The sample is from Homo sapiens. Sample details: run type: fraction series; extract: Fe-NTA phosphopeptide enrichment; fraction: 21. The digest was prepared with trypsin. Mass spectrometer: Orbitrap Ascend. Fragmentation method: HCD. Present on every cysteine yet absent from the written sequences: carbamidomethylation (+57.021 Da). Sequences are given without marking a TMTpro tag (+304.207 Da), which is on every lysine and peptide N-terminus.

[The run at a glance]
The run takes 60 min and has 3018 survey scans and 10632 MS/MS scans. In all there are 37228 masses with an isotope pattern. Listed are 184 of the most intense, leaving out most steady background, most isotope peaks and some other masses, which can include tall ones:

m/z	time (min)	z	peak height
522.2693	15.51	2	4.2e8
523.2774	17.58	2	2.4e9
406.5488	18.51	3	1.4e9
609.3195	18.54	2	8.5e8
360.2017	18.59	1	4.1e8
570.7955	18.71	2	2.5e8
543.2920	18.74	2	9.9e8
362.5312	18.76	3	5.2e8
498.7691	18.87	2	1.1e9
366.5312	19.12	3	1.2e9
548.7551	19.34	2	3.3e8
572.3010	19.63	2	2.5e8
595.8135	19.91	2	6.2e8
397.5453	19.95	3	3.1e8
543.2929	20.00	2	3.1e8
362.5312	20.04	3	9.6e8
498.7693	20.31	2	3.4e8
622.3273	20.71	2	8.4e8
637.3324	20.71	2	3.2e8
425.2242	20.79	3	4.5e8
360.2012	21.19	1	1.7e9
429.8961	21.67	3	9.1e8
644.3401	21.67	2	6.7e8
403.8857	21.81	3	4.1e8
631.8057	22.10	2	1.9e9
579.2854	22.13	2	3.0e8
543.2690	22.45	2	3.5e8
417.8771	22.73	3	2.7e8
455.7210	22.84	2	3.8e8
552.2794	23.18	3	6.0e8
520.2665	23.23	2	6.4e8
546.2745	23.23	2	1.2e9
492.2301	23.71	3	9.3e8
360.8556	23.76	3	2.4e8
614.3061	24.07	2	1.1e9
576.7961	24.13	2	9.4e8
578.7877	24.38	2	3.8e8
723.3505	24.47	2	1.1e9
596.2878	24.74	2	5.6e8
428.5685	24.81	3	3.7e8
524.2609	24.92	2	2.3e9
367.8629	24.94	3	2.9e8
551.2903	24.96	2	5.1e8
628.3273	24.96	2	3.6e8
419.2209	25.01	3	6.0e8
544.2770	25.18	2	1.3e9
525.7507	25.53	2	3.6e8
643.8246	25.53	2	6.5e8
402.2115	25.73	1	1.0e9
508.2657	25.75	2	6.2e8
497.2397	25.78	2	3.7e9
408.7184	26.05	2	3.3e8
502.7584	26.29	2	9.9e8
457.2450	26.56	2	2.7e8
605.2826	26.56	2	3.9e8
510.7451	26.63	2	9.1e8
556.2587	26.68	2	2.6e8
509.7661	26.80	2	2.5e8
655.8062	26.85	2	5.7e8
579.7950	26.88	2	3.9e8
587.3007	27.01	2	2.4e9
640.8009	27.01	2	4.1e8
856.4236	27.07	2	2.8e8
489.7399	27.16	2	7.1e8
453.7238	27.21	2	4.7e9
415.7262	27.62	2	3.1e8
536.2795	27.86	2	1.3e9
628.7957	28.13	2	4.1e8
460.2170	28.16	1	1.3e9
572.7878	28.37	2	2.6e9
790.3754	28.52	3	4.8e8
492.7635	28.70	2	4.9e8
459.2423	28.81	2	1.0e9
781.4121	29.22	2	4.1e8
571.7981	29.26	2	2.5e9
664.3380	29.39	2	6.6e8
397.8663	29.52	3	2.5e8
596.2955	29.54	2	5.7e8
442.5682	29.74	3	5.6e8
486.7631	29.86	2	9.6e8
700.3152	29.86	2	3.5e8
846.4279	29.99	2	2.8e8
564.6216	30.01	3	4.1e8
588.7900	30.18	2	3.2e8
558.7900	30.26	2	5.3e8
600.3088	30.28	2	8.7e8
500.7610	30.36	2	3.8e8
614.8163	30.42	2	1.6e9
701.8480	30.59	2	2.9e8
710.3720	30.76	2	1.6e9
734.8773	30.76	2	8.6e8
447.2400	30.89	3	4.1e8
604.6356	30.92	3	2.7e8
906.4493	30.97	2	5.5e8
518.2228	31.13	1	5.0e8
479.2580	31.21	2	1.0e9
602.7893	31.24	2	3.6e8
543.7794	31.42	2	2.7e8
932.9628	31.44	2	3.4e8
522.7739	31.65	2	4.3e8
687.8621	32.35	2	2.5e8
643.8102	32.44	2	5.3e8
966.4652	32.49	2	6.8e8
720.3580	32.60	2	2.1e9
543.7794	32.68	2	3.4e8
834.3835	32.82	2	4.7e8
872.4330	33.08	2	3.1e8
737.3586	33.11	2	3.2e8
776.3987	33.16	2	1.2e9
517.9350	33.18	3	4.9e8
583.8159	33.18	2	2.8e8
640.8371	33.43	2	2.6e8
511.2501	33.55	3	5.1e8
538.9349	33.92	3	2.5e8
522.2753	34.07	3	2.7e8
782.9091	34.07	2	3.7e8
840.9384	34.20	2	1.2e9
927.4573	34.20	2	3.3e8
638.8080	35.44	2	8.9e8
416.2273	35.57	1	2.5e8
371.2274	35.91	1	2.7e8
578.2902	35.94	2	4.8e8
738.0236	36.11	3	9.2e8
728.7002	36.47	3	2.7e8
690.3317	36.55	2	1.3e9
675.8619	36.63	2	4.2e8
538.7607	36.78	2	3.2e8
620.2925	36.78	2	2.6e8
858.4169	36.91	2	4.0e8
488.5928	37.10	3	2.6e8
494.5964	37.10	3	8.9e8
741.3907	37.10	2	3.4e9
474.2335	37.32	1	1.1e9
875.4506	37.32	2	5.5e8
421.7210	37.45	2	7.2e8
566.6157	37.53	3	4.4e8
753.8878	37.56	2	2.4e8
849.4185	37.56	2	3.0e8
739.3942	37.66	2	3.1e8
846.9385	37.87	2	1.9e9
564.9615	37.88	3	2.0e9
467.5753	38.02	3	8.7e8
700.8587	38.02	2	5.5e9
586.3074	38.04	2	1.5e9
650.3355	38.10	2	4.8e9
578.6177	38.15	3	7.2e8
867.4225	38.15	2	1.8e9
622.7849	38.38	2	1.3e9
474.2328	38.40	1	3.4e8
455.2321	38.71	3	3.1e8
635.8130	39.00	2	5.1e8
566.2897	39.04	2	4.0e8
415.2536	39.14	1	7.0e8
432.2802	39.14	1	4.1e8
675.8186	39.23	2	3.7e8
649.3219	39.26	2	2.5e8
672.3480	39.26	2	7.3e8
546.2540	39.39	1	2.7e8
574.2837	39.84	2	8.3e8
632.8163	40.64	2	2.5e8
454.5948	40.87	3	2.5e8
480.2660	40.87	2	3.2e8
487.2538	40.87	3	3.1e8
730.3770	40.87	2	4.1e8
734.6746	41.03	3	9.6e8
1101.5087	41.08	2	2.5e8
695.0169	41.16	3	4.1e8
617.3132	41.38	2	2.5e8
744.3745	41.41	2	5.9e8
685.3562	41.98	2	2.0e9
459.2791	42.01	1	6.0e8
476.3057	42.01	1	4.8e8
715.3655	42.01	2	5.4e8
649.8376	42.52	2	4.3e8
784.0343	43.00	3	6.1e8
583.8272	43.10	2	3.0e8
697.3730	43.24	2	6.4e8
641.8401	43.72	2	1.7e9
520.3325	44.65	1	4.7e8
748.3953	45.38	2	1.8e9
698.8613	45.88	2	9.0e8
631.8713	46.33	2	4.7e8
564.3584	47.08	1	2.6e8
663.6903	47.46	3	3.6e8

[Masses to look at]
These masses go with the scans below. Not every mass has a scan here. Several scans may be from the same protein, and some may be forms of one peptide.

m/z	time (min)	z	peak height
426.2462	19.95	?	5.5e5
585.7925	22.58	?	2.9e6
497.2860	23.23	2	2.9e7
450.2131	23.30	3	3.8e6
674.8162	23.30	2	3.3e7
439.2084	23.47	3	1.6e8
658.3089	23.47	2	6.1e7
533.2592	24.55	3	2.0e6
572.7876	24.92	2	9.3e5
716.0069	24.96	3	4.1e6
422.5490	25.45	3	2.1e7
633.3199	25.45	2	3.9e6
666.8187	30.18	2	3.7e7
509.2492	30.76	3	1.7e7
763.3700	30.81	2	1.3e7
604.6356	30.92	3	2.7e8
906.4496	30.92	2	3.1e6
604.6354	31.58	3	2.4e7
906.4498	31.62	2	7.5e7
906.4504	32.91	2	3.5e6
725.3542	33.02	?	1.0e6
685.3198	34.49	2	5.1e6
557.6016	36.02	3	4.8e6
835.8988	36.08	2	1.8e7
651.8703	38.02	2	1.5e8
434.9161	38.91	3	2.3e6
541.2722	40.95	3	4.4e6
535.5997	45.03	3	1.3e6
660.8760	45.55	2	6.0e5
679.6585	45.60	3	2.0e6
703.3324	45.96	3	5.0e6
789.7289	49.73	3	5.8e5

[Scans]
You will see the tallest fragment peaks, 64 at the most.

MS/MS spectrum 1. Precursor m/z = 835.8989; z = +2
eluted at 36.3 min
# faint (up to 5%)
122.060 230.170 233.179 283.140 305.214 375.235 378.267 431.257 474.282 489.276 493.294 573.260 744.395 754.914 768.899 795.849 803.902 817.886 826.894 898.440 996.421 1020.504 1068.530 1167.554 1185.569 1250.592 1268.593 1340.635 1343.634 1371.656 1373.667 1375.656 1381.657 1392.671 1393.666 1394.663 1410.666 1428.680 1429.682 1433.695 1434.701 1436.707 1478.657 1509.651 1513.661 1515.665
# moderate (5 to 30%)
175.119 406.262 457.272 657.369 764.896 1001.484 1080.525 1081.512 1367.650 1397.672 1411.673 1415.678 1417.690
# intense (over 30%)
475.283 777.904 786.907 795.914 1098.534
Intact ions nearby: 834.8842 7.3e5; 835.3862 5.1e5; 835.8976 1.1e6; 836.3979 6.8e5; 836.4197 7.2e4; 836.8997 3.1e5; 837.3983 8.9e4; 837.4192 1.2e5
Identified fragments:
y1: 175.119
y3: 375.235
y4: 489.276
y6: 657.369
y7: 744.395
y9: 1001.484
y10: 1098.534
b1: 406.262
b2: 573.260
y10-H2O: 1080.525
y10-NH3: 1081.512
y11-H3PO4: 1167.554
b2-H3PO4: 475.283
b6-H2O: 996.421
b11-H2O: 1478.657
a1: 378.267
parent-H3PO4 2+: 786.907
parent-H2O 2+: 826.894
PAN internal: 283.140
tag ion: 305.214
Likeliest peptide: TS[Phospho]PPCSPANLSR
P(correct): 0.99
From: Choline-phosphate cytidylyltransferase A (PCYT1A, P49585)

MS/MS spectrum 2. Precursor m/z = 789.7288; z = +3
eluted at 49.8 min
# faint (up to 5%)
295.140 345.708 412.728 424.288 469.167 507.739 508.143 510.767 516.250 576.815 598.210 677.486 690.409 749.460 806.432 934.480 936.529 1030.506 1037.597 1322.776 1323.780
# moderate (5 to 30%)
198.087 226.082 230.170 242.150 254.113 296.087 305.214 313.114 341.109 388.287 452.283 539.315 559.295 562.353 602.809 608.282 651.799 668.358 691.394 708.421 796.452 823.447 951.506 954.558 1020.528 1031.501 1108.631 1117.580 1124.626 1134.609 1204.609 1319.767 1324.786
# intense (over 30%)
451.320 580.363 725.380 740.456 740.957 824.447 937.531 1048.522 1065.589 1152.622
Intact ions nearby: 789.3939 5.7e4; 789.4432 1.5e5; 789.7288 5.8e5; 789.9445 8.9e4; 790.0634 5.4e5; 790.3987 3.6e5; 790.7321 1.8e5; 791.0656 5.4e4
Identified fragments:
y1: 451.320
y2: 580.363
y3: 708.421
y4: 823.447
y5: 951.506
y7 2+: 608.282
y8 2+: 651.799
b1: 452.283
b2: 539.315
b3: 668.358
b4: 725.380
b5: 824.447
b6: 937.531
b7: 1065.589
b8: 1152.622
y2-H2O: 562.353
y3-H2O: 690.409
y3-NH3: 691.394
y3-H2O 2+: 345.708
y5-NH3: 934.480
y6-H3PO4: 1020.528
y6-H3PO4 2+: 510.767
y7-H3PO4: 1117.580
y7-H3PO4 2+: 559.295
y8-H3PO4: 1204.609
y8-H3PO4 2+: 602.809
b5-H2O: 806.432
b8-H2O: 1134.609
a1: 424.288
a5: 796.452
a7: 1037.597
a8: 1124.626
LQ internal: 242.150
PS[Phospho]QD internal: 508.143
tag ion: 305.214
Likeliest peptide: FSEGVLQSPS[Phospho]QDQEK
P(correct): 0.99
From: 182 kDa tankyrase-1-binding protein (TNKS1BP1, Q9C0C2)

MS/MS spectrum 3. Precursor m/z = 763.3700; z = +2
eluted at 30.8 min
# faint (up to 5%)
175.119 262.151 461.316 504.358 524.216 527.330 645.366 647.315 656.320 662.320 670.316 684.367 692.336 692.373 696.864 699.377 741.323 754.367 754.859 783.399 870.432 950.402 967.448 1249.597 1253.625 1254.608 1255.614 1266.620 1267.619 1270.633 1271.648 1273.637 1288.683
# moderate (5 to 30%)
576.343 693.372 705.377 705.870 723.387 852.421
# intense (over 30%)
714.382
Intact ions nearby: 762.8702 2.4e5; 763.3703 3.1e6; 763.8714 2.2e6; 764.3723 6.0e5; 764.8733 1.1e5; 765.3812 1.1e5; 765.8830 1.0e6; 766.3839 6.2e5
Identified fragments:
y1: 175.119
y2: 262.151
y6: 670.316
y7: 783.399
y8: 950.402
b1: 461.316
b2: 576.343
y8-H3PO4: 852.421
y9-H3PO4: 967.448
y9-H2O 2+: 524.216
b3-H3PO4: 645.366
parent-H3PO4 2+: 714.382
parent-H2O 2+: 754.367
parent-NH3 2+: 754.859
Likeliest peptide: RDS[Phospho]LGTYSSR
P(correct): 0.99
From: 182 kDa tankyrase-1-binding protein (TNKS1BP1, Q9C0C2)

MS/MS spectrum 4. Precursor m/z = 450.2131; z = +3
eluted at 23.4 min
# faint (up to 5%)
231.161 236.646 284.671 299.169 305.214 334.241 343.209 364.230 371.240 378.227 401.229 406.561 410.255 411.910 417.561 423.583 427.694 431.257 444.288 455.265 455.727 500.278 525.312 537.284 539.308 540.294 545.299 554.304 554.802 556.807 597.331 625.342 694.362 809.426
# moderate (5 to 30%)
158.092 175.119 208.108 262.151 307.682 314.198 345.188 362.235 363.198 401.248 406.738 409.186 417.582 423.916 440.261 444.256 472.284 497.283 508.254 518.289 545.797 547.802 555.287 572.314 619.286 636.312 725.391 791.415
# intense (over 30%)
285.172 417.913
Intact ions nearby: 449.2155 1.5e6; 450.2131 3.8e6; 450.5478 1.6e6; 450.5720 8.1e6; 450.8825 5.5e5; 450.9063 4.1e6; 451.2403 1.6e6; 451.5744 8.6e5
Identified fragments:
y1: 175.119
y2: 262.151
y3: 409.186
y4: 508.254
y5: 636.312
b1: 362.235
y1-NH3: 158.092
y3-CH4SO: 345.188
y4-CH4SO: 444.256
y5-CH4SO: 572.314
y5-NH3: 619.286
b2-H2O: 431.257
b3-H3PO4: 518.289
a1: 334.241
tag ion: 305.214
Likeliest peptide: GSS[Phospho]PQVM[Oxidation]SR
P(correct): 0.50
Close rivals: GS[Phospho]SPQVM[Oxidation]SR (0.50)
The fragments leave the site open.
From: Immunoglobulin superfamily member 11 (IGSF11, Q5DX21)

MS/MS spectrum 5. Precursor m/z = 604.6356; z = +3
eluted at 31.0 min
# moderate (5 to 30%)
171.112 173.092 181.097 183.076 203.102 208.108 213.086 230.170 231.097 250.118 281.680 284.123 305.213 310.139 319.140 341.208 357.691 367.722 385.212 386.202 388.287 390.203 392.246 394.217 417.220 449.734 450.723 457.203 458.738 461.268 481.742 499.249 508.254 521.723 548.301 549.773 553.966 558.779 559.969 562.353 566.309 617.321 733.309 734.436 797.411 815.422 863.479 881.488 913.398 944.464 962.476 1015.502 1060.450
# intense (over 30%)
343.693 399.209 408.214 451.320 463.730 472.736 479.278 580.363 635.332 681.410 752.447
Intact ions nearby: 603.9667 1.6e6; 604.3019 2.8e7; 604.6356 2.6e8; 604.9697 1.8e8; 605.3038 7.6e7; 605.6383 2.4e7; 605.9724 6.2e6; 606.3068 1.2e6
Identified fragments:
y1: 451.320
y2: 580.363
y3: 681.410
y3 2+: 341.208
y4: 752.447
y5: 881.488
b1: 392.246
b2: 479.278
b3: 566.309
b4: 733.309
b7: 1060.450
y2-H2O: 562.353
y2-H2O 2+: 281.680
y4-H2O: 734.436
y4-H2O 2+: 367.722
y5-H2O: 863.479
b2-H2O: 461.268
b3-H2O: 548.301
b4-H3PO4: 635.332
b6-H2O: 913.398
b7-H3PO4: 962.476
AT internal: 173.092
TE-CO internal: 203.102
TE-H2O internal: 213.086
TE internal: 231.097
tag ion: 305.213
Likeliest peptide: SSSS[Phospho]PTEATEK
P(correct): 0.95
From: C-type mannose receptor 2 (MRC2, Q9UBG0)

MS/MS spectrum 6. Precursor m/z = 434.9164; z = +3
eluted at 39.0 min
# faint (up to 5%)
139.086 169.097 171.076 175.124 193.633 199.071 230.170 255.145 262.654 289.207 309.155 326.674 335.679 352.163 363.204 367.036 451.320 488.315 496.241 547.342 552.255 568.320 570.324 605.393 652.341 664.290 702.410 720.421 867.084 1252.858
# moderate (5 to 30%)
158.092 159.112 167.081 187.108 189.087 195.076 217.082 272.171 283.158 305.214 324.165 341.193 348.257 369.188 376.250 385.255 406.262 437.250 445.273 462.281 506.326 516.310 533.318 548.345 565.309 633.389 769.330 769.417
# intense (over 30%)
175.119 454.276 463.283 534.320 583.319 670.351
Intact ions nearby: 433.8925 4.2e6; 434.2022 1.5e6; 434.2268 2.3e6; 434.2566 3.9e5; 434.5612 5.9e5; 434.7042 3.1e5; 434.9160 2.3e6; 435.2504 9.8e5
Identified fragments:
y1: 175.119
y2: 272.171
y3: 341.193
y4: 454.276
y5: 583.319
y6: 670.351
y6 2+: 335.679
y7: 769.417
b1: 376.250
b2: 463.283
b3: 534.320
b4: 633.389
b5: 720.421
y1-NH3: 158.092
y2-NH3: 255.145
y3-NH3: 324.165
y4-NH3: 437.250
y5-H2O: 565.309
y5-H2O 2+: 283.158
y6-H2O: 652.341
y6-H2O 2+: 326.674
b2-H2O: 445.273
b3-H2O: 516.310
b5-H2O: 702.410
a1: 348.257
a3: 506.326
a4: 605.393
S[Dehydrated]P-CO internal: 139.086
VS-CO internal: 159.112
S[Dehydrated]P internal: 167.081
VS-H2O internal: 169.097
VS internal: 187.108
SE-CO internal: 189.087
SE-H2O internal: 199.071
SE internal: 217.082
tag ion: 305.214
Likeliest peptide: ASAVSELS[Dehydrated]PR
P(correct): 0.90
From: Thyroid hormone receptor-associated protein 3 (THRAP3, Q9Y2W1)

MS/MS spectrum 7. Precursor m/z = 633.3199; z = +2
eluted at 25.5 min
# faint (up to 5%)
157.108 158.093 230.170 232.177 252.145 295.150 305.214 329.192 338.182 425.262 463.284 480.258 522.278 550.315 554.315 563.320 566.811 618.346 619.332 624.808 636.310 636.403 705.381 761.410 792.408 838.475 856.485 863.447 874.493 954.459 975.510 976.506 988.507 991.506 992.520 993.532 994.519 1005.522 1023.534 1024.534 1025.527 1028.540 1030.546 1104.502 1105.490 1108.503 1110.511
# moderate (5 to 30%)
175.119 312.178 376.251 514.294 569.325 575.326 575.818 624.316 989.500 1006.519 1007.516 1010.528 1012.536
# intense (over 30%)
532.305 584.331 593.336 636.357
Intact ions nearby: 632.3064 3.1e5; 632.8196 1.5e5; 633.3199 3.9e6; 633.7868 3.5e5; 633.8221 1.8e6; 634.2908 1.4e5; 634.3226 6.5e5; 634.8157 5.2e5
Identified fragments:
y1: 175.119
y2: 312.178
y3: 425.262
y5: 636.357
b1: 376.251
b2: 463.284
b6: 954.459
y1-H2O: 157.108
y1-NH3: 158.093
y2-NH3: 295.150
y4-NH3: 522.278
y5-NH3: 619.332
y6-H3PO4: 705.381
y7-H3PO4: 792.408
b3-H3PO4: 532.305
b6-H3PO4: 856.485
parent-H3PO4 2+: 584.331
parent-H2O 2+: 624.316
parent-NH3 2+: 624.808
tag ion: 305.214
Likeliest peptide: ASS[Phospho]PNLHR
P(correct): 0.99
From: Serine/threonine-protein kinase Nek3 (NEK3, P51956)

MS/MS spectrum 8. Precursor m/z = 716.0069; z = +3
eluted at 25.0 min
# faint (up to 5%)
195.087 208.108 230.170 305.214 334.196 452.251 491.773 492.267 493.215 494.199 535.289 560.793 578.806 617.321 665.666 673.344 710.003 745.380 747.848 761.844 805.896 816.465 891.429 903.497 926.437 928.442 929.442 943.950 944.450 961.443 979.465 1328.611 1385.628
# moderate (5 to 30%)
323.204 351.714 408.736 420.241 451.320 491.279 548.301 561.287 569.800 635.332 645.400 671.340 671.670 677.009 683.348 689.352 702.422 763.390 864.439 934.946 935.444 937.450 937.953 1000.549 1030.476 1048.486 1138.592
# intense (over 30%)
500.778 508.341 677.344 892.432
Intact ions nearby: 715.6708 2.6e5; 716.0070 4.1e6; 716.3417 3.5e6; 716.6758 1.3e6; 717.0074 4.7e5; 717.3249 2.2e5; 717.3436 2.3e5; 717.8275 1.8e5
Identified fragments:
y1: 451.320
y2: 508.341
y3: 645.400
y3 2+: 323.204
y4: 702.422
y4 2+: 351.714
y5: 816.465
y5 2+: 408.736
y6: 903.497
y6 2+: 452.251
y7: 1000.549
y7 2+: 500.778
b1: 420.241
b2: 491.279
b3: 548.301
b4: 635.332
b5: 763.390
b6: 892.432
b7: 979.465
y7-H2O 2+: 491.773
y7-NH3 2+: 492.267
y8-H3PO4 2+: 535.289
y9-H3PO4 2+: 578.806
b4-H2O: 617.321
b5-H2O: 745.380
b8-H3PO4: 1048.486
a6: 864.439
parent-H3PO4 3+: 683.348
parent-H2O 3+: 710.003
GH internal: 195.087
PSNGH internal: 493.215
tag ion: 305.214
Likeliest peptide: DAGSQESS[Phospho]PSNGHGK
P(correct): 0.99
From: Endonuclease/exonuclease/phosphatase family domain-containing protein 1 (EEPD1, Q7L9B9)

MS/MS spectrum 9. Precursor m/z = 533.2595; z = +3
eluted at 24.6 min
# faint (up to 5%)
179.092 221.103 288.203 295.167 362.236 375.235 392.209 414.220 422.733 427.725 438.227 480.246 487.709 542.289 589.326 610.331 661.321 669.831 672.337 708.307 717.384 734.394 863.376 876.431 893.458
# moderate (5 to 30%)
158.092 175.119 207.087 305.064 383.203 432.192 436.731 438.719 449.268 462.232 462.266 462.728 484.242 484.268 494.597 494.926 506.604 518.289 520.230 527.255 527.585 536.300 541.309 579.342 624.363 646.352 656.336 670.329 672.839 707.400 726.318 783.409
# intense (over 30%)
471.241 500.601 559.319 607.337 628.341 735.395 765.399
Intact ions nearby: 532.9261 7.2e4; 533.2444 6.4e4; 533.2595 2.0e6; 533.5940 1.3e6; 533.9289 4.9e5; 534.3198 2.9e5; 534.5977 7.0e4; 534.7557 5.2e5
Identified fragments:
y1: 175.119
y2: 288.203
y3: 375.235
y4: 462.266
y5: 559.319
y6: 726.318
y7: 863.376
y7 2+: 432.192
b1: 362.236
b2: 449.268
b3: 536.300
b4: 607.337
b5: 735.395
b6 2+: 436.731
b7 2+: 520.230
y1-NH3: 158.092
y5-H2O: 541.309
y5-NH3: 542.289
y6-H3PO4: 628.341
y6-H2O: 708.307
y7-H3PO4: 765.399
y7-H3PO4 2+: 383.203
y8-H3PO4: 893.458
y8-NH3 2+: 487.709
b3-H2O: 518.289
b4-H2O: 589.326
b5-H2O: 717.384
b6-H2O 2+: 427.725
b7-H3PO4 2+: 471.241
a4: 579.342
a5: 707.400
parent-H3PO4 3+: 500.601
parent-H2O 3+: 527.255
parent-NH3 3+: 527.585
HS[Phospho] internal: 305.064
Likeliest peptide: GSSAQHS[Phospho]PSSLR
P(correct): 0.99
From: Endonuclease/exonuclease/phosphatase family domain-containing protein 1 (EEPD1, Q7L9B9)

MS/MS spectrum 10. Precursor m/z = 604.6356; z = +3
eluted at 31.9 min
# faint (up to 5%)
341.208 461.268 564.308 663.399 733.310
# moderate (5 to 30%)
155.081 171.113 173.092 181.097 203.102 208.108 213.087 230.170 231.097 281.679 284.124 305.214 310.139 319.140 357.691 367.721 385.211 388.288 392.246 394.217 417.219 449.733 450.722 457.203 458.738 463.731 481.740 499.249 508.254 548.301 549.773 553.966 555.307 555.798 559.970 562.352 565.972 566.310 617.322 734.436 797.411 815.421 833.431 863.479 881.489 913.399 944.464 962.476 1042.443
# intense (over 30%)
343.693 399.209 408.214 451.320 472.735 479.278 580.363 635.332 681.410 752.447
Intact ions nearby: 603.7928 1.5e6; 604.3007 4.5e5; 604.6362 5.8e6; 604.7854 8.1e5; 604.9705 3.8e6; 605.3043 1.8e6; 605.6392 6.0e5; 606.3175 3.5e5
Same precursor as scan 5. The peaks in common include scan 5's b3, b4, y1, y2, y3, y3 2+, y4 and y5.
Identified fragments:
y1: 451.320
y2: 580.363
y3: 681.410
y3 2+: 341.208
y4: 752.447
y5: 881.489
b1: 392.246
b2: 479.278
b3: 566.310
b4: 733.310
y2-H2O: 562.352
y2-H2O 2+: 281.679
y3-H2O: 663.399
y4-H2O: 734.436
y4-H2O 2+: 367.721
y5-H2O: 863.479
b2-H2O: 461.268
b3-H2O: 548.301
b4-H3PO4: 635.332
b6-H3PO4: 833.431
b6-H2O: 913.399
b7-H3PO4: 962.476
b7-H2O: 1042.443
AT-H2O internal: 155.081
AT internal: 173.092
TE-CO internal: 203.102
TE-H2O internal: 213.087
TE internal: 231.097
tag ion: 305.214
Likeliest peptide: SSSS[Phospho]PTEATEK
P(correct): 0.95
From: C-type mannose receptor 2 (MRC2, Q9UBG0)

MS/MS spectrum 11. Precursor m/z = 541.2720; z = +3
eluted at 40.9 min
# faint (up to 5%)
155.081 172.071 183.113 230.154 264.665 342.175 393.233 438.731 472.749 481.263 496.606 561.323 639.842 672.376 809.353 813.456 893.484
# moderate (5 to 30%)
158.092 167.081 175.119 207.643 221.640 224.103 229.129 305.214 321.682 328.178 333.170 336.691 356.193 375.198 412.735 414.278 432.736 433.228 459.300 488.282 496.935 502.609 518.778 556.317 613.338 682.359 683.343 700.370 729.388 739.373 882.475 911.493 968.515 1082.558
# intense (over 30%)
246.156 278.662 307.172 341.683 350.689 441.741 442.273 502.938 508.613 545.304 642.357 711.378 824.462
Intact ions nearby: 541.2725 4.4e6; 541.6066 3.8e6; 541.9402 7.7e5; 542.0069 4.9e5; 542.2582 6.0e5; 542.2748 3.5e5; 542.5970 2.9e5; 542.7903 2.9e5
Identified fragments:
y1: 175.119
y2: 246.156
y3: 375.198
y4: 488.282
y5: 545.304
y6: 642.357
y6 2+: 321.682
y7: 809.353
b1: 442.273
b1 2+: 221.640
b2: 556.317
b2 2+: 278.662
b3: 613.338
b3 2+: 307.172
b4: 700.370
b4 2+: 350.689
b5: 813.456
y1-NH3: 158.092
y2-NH3: 229.129
y7-H3PO4: 711.378
y7-H3PO4 2+: 356.193
y8-H3PO4: 824.462
y8-H3PO4 2+: 412.735
y9-H3PO4: 911.493
y10-H3PO4: 968.515
y11-H3PO4: 1082.558
b4-H2O: 682.359
b4-NH3: 683.343
b4-H2O 2+: 341.683
b4-NH3 2+: 342.175
b6-H3PO4: 882.475
b6-H3PO4 2+: 441.741
b8-H3PO4 2+: 518.778
b10-H3PO4 2+: 639.842
a1: 414.278
a4: 672.376
parent-H3PO4 3+: 508.613
PG internal: 155.081
NG internal: 172.071
tag ion: 305.214
Likeliest peptide: HNGSLS[Phospho]PGLEAR
P(correct): 0.99
From: 182 kDa tankyrase-1-binding protein (TNKS1BP1, Q9C0C2)

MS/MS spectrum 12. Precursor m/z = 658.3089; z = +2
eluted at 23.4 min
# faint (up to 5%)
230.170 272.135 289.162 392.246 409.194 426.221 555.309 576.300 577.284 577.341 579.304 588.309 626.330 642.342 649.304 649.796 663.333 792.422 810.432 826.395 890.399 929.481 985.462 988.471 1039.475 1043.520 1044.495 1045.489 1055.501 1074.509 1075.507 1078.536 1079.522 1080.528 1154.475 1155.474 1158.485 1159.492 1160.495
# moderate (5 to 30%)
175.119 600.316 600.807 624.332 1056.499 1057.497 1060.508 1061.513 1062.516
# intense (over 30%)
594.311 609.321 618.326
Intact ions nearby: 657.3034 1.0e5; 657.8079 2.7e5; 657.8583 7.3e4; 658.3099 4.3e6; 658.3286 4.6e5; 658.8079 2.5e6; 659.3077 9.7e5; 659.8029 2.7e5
Identified fragments:
y1: 175.119
y2: 289.162
y3: 426.221
y5: 594.311
b1: 392.246
b2: 555.309
b5: 890.399
y2-NH3: 272.135
y3-NH3: 409.194
y5-NH3: 577.284
y6-H3PO4: 663.333
y7-H3PO4: 826.395
b3-H3PO4: 624.332
b5-H3PO4: 792.422
b6-H3PO4: 929.481
b7-H3PO4: 1043.520
parent-H3PO4 2+: 609.321
parent-H2O 2+: 649.304
parent-NH3 2+: 649.796
Likeliest peptide: SYS[Phospho]PAHNR
P(correct): 0.99
From: Thyroid hormone receptor-associated protein 3 (THRAP3, Q9Y2W1)

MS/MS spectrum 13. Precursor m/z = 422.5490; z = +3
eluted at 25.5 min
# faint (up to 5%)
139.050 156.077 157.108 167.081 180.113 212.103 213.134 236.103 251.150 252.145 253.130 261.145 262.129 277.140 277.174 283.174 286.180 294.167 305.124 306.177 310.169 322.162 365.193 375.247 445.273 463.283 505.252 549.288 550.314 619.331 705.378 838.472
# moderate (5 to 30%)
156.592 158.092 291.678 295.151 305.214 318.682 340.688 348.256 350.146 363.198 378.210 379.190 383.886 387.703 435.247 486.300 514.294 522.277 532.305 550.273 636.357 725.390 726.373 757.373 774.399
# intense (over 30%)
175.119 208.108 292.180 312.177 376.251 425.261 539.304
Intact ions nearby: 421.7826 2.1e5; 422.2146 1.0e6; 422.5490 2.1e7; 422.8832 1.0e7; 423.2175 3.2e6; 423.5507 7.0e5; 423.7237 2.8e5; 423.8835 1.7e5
The same neutral mass as scan 7, in a different charge state and at about the same time. Shared peaks include that scan's b1, b2, y1, y2, y3 and y5.
Identified fragments:
y1: 175.119
y2: 312.177
y2 2+: 156.592
y3: 425.261
y3 2+: 213.134
y4: 539.304
y5: 636.357
y5 2+: 318.682
b1: 376.251
b2: 463.283
y1-H2O: 157.108
y1-NH3: 158.092
y2-H2O: 294.167
y2-NH3: 295.151
y4-NH3: 522.277
y5-NH3: 619.331
y5-NH3 2+: 310.169
y6-H3PO4: 705.378
b2-H2O: 445.273
b3-H3PO4: 532.305
a1: 348.256
PN internal: 212.103
LH internal: 251.150
NLH internal: 365.193
tag ion: 305.214
Likeliest peptide: ASS[Phospho]PNLHR
P(correct): 0.98
From: Serine/threonine-protein kinase Nek3 (NEK3, P51956)

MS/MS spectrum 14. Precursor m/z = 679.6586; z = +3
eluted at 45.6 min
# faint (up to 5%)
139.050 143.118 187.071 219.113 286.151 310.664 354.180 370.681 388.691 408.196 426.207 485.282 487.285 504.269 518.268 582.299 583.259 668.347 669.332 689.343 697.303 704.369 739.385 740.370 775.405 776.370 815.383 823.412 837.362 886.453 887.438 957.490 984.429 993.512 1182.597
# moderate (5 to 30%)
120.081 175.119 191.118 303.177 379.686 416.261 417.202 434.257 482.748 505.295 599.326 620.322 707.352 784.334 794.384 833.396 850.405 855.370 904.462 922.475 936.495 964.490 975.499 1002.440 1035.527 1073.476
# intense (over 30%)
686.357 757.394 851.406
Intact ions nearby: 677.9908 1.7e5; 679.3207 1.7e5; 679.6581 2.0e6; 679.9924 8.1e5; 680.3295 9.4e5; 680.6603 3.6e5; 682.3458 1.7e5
Identified fragments:
y1: 175.119
y2: 303.177
y3: 416.261
y4: 583.259
y5: 697.303
y6: 784.334
y7: 855.370
y8: 1002.440
y9: 1073.476
b1: 434.257
b2: 505.295
b3: 620.322
b4: 707.352
b5: 794.384
b6: 851.406
b7: 964.490
b8: 1035.527
b9: 1182.597
y2-NH3: 286.151
y4-H3PO4: 485.282
y5-H3PO4: 599.326
y6-H3PO4: 686.357
y7-H3PO4: 757.394
y7-H2O: 837.362
y8-H3PO4: 904.462
y8-H2O: 984.429
y9-H3PO4: 975.499
b2-H2O: 487.285
b4-H2O: 689.343
b5-H2O: 776.370
b6-H2O: 833.396
a6: 823.412
a7: 936.495
AD internal: 187.071
AF-CO internal: 191.118
AF internal: 219.113
immonium F: 120.081
Likeliest peptide: EADSSGLAFASNS[Phospho]LQR
P(correct): 0.99
From: Partitioning defective 6 homolog alpha (PARD6A, Q9NPB6)

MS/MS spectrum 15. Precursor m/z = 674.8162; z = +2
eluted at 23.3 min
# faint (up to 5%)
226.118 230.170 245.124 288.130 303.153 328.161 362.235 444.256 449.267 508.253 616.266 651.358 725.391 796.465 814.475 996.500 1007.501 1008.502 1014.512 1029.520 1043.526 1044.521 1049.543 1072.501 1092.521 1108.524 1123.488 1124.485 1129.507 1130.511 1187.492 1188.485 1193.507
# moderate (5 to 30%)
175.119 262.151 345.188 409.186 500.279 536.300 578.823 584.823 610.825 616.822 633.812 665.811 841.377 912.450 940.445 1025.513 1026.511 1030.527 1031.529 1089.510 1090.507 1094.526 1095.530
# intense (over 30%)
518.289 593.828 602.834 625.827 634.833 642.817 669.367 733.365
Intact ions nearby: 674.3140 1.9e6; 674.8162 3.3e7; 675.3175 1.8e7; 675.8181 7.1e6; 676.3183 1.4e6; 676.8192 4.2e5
Identified fragments:
y1: 175.119
y2: 262.151
y3: 409.186
y4: 508.253
y6: 733.365
b1: 362.235
b2: 449.267
b3: 616.266
b5: 841.377
b6: 940.445
y2-NH3: 245.124
y3-CH4SO: 345.188
y4-CH4SO: 444.256
y6-CH4SO: 669.367
b3-H3PO4: 518.289
a6: 912.450
parent-H3PO4 2+: 625.827
parent-CH4SO 2+: 642.817
parent-H2O 2+: 665.811
Likeliest peptide: GSS[Phospho]PQVM[Oxidation]SR
P(correct): 0.99
From: Immunoglobulin superfamily member 11 (IGSF11, Q5DX21)

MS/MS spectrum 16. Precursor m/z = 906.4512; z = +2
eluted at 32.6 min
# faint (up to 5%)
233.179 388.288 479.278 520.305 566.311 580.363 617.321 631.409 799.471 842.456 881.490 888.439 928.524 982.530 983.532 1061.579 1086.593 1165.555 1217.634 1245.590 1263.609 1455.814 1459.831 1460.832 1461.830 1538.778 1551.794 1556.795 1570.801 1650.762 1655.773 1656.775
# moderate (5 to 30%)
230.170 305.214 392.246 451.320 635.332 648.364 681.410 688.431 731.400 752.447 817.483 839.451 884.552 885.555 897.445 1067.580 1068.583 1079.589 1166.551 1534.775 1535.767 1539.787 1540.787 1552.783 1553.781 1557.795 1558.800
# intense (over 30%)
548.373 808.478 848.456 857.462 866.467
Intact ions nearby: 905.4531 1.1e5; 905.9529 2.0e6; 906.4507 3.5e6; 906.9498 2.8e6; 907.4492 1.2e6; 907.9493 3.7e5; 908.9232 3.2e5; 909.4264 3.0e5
Same neutral mass as scan 5, at another charge, but 2 min later. Shared peaks include scan 5's b1, b2, b3, y1, y2, y3, y4 and y5.
Identified fragments:
y1: 451.320
y2: 580.363
y3: 681.410
y4: 752.447
y5: 881.490
y6: 982.530
y7: 1079.589
b1: 392.246
b2: 479.278
b3: 566.311
y7-H2O: 1061.579
b4-H3PO4: 635.332
b10-H3PO4: 1263.609
parent-H3PO4 2+: 857.462
parent-H2O 2+: 897.445
tag ion: 305.214
y6 iso1: 983.532
Likeliest peptide: SSSS[Phospho]PTEATEK
P(correct): 0.98
From: C-type mannose receptor 2 (MRC2, Q9UBG0)

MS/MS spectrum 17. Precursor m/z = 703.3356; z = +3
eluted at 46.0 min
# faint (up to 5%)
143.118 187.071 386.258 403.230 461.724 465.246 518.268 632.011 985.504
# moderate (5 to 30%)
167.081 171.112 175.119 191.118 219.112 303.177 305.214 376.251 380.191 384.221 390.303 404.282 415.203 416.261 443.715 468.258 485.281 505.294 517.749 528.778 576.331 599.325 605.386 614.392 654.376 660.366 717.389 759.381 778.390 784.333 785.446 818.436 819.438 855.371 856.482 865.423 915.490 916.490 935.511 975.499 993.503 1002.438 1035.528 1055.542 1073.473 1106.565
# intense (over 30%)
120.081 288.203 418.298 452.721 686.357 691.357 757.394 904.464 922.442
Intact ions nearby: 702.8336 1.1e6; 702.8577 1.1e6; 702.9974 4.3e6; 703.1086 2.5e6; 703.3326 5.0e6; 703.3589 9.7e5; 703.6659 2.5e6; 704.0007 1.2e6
Relative to scan 14, this peptide measures about 71.03 Da heavier. The peaks in common include scan 14's y1, y2, y3, y6, y7, y8 and y9. Shifted by that mass: scan 14's b1 to 505.294 (b2 here), b2 to 576.331 (b3 here), b3 to 691.357 (b4 here), b4 to 778.390 (b5 here), b5 to 865.423 (b6 here).
Identified fragments:
y1: 175.119
y2: 303.177
y3: 416.261
y6: 784.333
y7: 855.371
y8: 1002.438
y9: 1073.473
b1: 376.251
b2: 505.294
b3: 576.331
b4: 691.357
b5: 778.390
b6: 865.423
b7: 922.442
b8: 1035.528
b9: 1106.565
y4-H3PO4: 485.281
y5-H3PO4: 599.325
y6-H3PO4: 686.357
y7-H3PO4: 757.394
y8-H3PO4: 904.464
y9-H3PO4: 975.499
GL-CO internal: 143.118
GL internal: 171.112
AD internal: 187.071
AF-CO internal: 191.118
AF internal: 219.112
immonium F: 120.081
tag ion: 305.214
Likeliest peptide: AEADSSGLAFASNS[Phospho]LQR
P(correct): 0.99
From: Partitioning defective 6 homolog alpha (PARD6A, Q9NPB6)

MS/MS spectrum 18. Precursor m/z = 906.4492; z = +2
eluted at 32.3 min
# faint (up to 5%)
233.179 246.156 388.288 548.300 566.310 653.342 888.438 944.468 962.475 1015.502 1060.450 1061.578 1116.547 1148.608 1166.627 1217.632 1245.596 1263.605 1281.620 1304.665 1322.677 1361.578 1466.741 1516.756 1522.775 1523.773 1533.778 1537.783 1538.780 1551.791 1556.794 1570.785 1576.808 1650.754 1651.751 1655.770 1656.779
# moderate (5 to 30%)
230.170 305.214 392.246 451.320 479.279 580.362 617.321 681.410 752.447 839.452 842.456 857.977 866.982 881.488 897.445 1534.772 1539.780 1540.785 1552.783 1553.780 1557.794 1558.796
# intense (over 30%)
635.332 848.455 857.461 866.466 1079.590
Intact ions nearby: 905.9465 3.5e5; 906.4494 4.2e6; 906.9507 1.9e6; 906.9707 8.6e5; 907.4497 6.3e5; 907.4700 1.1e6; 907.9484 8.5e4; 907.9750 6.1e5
Same neutral mass as scan 5, in a different charge state. Shared peaks include that scan's b2, b3, b7, y1, y2, y3, y4 and y5.
Identified fragments:
y1: 451.320
y2: 580.362
y3: 681.410
y4: 752.447
y5: 881.488
y7: 1079.590
b1: 392.246
b2: 479.279
b3: 566.310
b7: 1060.450
b10: 1361.578
y7-H2O: 1061.578
y8-H3PO4: 1148.608
y10-H3PO4: 1322.677
b3-H2O: 548.300
b4-H3PO4: 635.332
b7-H3PO4: 962.475
b10-H3PO4: 1263.605
parent-H3PO4 2+: 857.461
parent-H2O 2+: 897.445
tag ion: 305.214
Likeliest peptide: SSSS[Phospho]PTEATEK
P(correct): 0.95
From: C-type mannose receptor 2 (MRC2, Q9UBG0)

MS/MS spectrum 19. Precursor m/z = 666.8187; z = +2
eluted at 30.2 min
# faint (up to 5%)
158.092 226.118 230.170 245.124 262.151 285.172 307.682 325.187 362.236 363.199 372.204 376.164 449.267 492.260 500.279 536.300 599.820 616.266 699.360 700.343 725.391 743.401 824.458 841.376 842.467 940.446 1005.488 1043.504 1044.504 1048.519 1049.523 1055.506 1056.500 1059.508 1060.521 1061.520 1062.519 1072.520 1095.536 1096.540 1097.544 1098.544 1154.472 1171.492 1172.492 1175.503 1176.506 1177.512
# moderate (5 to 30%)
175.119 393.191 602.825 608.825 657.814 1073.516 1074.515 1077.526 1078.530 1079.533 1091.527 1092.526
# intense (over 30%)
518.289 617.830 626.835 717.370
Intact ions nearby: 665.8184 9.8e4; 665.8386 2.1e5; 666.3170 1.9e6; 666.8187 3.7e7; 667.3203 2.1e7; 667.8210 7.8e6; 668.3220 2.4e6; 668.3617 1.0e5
Relative to scan 15, this peptide measures about 15.99 Da lighter. The peaks in common include that scan's b1, b2, b3, b5, b6, y1 and y2. Shifted by that mass: that scan's y3 to 393.191, y4 to 492.260, y6 to 717.370.
Identified fragments:
y1: 175.119
y2: 262.151
y3: 393.191
y4: 492.260
y6: 717.370
b1: 362.236
b2: 449.267
b3: 616.266
b5: 841.376
b6: 940.446
y1-NH3: 158.092
y2-NH3: 245.124
y3-NH3: 376.164
y6-H2O: 699.360
y6-NH3: 700.343
b3-H3PO4: 518.289
b5-H3PO4: 743.401
b6-H3PO4: 842.467
parent-H3PO4 2+: 617.830
parent-H2O 2+: 657.814
PQ internal: 226.118
PQV internal: 325.187
Likeliest peptide: GSS[Phospho]PQVMSR
P(correct): 0.99
From: Immunoglobulin superfamily member 11 (IGSF11, Q5DX21)

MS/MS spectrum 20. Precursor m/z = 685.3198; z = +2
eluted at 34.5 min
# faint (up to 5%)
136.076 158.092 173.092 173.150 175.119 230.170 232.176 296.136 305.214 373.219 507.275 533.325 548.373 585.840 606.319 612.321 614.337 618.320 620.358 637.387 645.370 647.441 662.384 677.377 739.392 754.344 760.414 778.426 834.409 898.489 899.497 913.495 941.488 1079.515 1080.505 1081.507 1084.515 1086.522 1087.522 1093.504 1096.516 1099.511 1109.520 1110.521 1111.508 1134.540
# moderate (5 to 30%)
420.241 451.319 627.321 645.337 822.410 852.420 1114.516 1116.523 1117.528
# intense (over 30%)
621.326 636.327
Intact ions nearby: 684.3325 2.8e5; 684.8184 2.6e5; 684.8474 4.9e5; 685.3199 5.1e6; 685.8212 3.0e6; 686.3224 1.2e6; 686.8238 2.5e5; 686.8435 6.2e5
Identified fragments:
y1: 175.119
b1: 420.241
b2: 507.275
b3: 620.358
b4: 677.377
b5: 778.426
b6: 941.488
y1-NH3: 158.092
y8-H3PO4: 852.420
b5-H2O: 760.414
a6: 913.495
parent-H3PO4 2+: 636.327
immonium Y: 136.076
tag ion: 305.214
Likeliest peptide: DSLGTYS[Phospho]SR
P(correct): 0.55
Close rivals: DSLGTYSS[Phospho]R (0.45)
The fragments leave the site open.
From: 182 kDa tankyrase-1-binding protein (TNKS1BP1, Q9C0C2)

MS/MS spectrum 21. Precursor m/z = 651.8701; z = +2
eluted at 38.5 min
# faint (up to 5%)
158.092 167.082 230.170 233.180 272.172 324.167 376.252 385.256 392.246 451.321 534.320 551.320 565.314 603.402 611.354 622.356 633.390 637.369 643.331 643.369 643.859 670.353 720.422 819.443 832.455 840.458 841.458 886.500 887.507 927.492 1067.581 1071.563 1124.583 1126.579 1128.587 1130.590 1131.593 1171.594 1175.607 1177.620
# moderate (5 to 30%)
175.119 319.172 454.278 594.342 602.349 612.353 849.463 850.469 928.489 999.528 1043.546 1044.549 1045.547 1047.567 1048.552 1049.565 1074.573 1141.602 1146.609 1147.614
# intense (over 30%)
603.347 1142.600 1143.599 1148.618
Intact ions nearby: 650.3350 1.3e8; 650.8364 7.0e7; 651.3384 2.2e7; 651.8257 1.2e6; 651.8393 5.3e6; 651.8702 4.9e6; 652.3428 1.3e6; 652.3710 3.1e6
Identified fragments:
y1: 175.119
y2: 272.172
y4: 454.278
y6: 670.353
y8: 840.458
y9: 927.492
b1: 376.252
b3: 534.320
b4: 633.390
b5: 720.422
b6: 849.463
y1-NH3: 158.092
y3-NH3: 324.167
y5-H2O: 565.314
Likeliest peptide: ASAVSELS[Dehydrated]PR
P(correct): 0.40
From: Thyroid hormone receptor-associated protein 3 (THRAP3, Q9Y2W1), if the peptide is right

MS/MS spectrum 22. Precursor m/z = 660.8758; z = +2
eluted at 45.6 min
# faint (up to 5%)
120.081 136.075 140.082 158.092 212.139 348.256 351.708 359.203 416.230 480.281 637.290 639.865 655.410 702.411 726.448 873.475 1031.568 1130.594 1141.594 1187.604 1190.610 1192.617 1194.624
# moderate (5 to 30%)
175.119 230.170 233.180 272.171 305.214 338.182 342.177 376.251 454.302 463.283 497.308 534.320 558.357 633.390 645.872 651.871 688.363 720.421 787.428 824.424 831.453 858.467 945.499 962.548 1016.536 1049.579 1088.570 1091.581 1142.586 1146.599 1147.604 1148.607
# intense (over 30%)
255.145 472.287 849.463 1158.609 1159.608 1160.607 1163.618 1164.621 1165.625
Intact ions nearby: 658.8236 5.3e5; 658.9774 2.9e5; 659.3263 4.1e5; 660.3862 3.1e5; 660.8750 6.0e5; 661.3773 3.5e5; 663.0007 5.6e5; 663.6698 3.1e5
Relative to scan 6, the neutral mass is about 18.01 Da heavier. Shared peaks include that scan's b1, b2, b3, b4, b5, y1 and y2. Moved by the same mass: scan 6's y3 to 359.203, y4 to 472.287, y6 to 688.363, y7 to 787.428.
Identified fragments:
y1: 175.119
y2: 272.171
y3: 359.203
y4: 472.287
y6: 688.363
y7: 787.428
y8: 858.467
y9: 945.499
b1: 376.251
b2: 463.283
b3: 534.320
b4: 633.390
b5: 720.421
b6: 849.463
b7: 962.548
b8: 1049.579
y1-NH3: 158.092
y2-NH3: 255.145
y3-NH3: 342.177
b5-H2O: 702.411
b6-H2O: 831.453
b8-H2O: 1031.568
a1: 348.256
parent-H2O 2+: 651.871
tag ion: 305.214
Likeliest peptide: ASAVSELSPR
P(correct): 0.99
From: Thyroid hormone receptor-associated protein 3 (THRAP3, Q9Y2W1)

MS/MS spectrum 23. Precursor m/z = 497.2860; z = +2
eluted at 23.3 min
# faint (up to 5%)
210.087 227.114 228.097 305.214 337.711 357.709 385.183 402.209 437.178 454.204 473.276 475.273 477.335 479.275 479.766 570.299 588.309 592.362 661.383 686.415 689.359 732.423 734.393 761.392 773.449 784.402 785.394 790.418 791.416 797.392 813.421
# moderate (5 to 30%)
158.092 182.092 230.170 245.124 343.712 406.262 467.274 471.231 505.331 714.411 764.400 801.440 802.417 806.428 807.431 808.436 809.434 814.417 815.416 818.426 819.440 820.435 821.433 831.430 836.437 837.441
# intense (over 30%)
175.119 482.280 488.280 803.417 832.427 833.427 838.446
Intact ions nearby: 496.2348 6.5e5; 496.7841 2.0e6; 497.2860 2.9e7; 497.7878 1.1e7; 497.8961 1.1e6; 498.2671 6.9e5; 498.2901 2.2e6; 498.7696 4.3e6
Identified fragments:
y1: 175.119
y4: 402.209
y5 2+: 245.124
y6: 588.309
b1: 406.262
b2: 505.331
b3: 592.362
b4: 661.383
b5: 732.423
y1-NH3: 158.092
y4-NH3: 385.183
y5-H2O: 471.231
y6-H2O: 570.299
b5-H2O: 714.411
b6-H2O: 801.440
a2: 477.335
parent-H2O 2+: 488.280
SS[Dehydrated]A-H2O internal: 210.087
SS[Dehydrated]A internal: 228.097
tag ion: 305.214
Likeliest peptide: TVSS[Dehydrated]ASR
P(correct): 0.75
Close rivals: TVSSAS[Dehydrated]R (0.15)
The fragments leave the site open.
From: Electrogenic sodium bicarbonate cotransporter 1 (SLC4A4, Q9Y6R1)

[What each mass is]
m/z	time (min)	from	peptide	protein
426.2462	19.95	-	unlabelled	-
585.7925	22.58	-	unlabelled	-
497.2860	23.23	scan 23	TVSS[Dehydrated]ASR (site uncertain)	SLC4A4
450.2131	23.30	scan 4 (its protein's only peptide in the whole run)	GSS[Phospho]PQVM[Oxidation]SR (site uncertain)	IGSF11 (rests on one peptide)
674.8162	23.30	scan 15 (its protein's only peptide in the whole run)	GSS[Phospho]PQVM[Oxidation]SR	IGSF11 (rests on one peptide)
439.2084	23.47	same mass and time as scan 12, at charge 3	SYS[Phospho]PAHNR	THRAP3
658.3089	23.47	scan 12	SYS[Phospho]PAHNR	THRAP3
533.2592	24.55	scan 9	GSSAQHS[Phospho]PSSLR	EEPD1
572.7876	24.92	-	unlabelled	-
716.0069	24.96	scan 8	DAGSQESS[Phospho]PSNGHGK	EEPD1
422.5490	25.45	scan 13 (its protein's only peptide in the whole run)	ASS[Phospho]PNLHR	NEK3 (rests on one peptide)
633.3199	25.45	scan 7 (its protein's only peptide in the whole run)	ASS[Phospho]PNLHR	NEK3 (rests on one peptide)
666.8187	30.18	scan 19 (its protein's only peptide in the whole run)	GSS[Phospho]PQVMSR	IGSF11 (rests on one peptide)
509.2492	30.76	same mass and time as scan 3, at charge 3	RDS[Phospho]LGTYSSR	TNKS1BP1
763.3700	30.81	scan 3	RDS[Phospho]LGTYSSR	TNKS1BP1
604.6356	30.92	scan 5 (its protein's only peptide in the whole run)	SSSS[Phospho]PTEATEK	MRC2 (rests on one peptide)
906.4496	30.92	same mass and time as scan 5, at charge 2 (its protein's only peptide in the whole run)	SSSS[Phospho]PTEATEK	MRC2 (rests on one peptide)
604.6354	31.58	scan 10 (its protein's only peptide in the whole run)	SSSS[Phospho]PTEATEK	MRC2 (rests on one peptide)
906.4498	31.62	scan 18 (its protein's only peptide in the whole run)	SSSS[Phospho]PTEATEK	MRC2 (rests on one peptide)
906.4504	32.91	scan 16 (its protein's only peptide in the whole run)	SSSS[Phospho]PTEATEK	MRC2 (rests on one peptide)
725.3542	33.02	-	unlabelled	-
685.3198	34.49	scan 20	DSLGTYS[Phospho]SR (site uncertain)	TNKS1BP1
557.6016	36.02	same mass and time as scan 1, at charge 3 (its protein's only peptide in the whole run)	TS[Phospho]PPCSPANLSR	PCYT1A (rests on one peptide)
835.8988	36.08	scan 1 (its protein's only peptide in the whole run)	TS[Phospho]PPCSPANLSR	PCYT1A (rests on one peptide)
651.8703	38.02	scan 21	ASAVSELS[Dehydrated]PR (only a guess)	THRAP3, if the peptide is right
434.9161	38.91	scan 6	ASAVSELS[Dehydrated]PR	THRAP3
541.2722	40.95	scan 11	HNGSLS[Phospho]PGLEAR	TNKS1BP1
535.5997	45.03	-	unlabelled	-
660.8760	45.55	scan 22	ASAVSELSPR	THRAP3
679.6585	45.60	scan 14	EADSSGLAFASNS[Phospho]LQR	PARD6A
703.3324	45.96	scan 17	AEADSSGLAFASNS[Phospho]LQR	PARD6A
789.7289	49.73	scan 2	FSEGVLQSPS[Phospho]QDQEK	TNKS1BP1

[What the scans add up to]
- Scans 2, 3, 11 and 20: 4 peptides of 182 kDa tankyrase-1-binding protein (TNKS1BP1, Q9C0C2). These scans cover residues 428-442, 870-879 and 1380-1391 of its 1729 residues.
- Scans 6, 12 and 22: 2 peptides of Thyroid hormone receptor-associated protein 3 (THRAP3, Q9Y2W1). These scans cover residues 53-60 and 236-245 of its 955 residues. Scan 21 may belong here too.
- Scans 8 and 9: 2 peptides of Endonuclease/exonuclease/phosphatase family domain-containing protein 1 (EEPD1, Q7L9B9). These scans cover residues 104-115 and 366-380 of its 569 residues.
- Scans 14 and 17: 2 peptides of Partitioning defective 6 homolog alpha (PARD6A, Q9NPB6). These scans cover residues 96-112 of its 346 residues.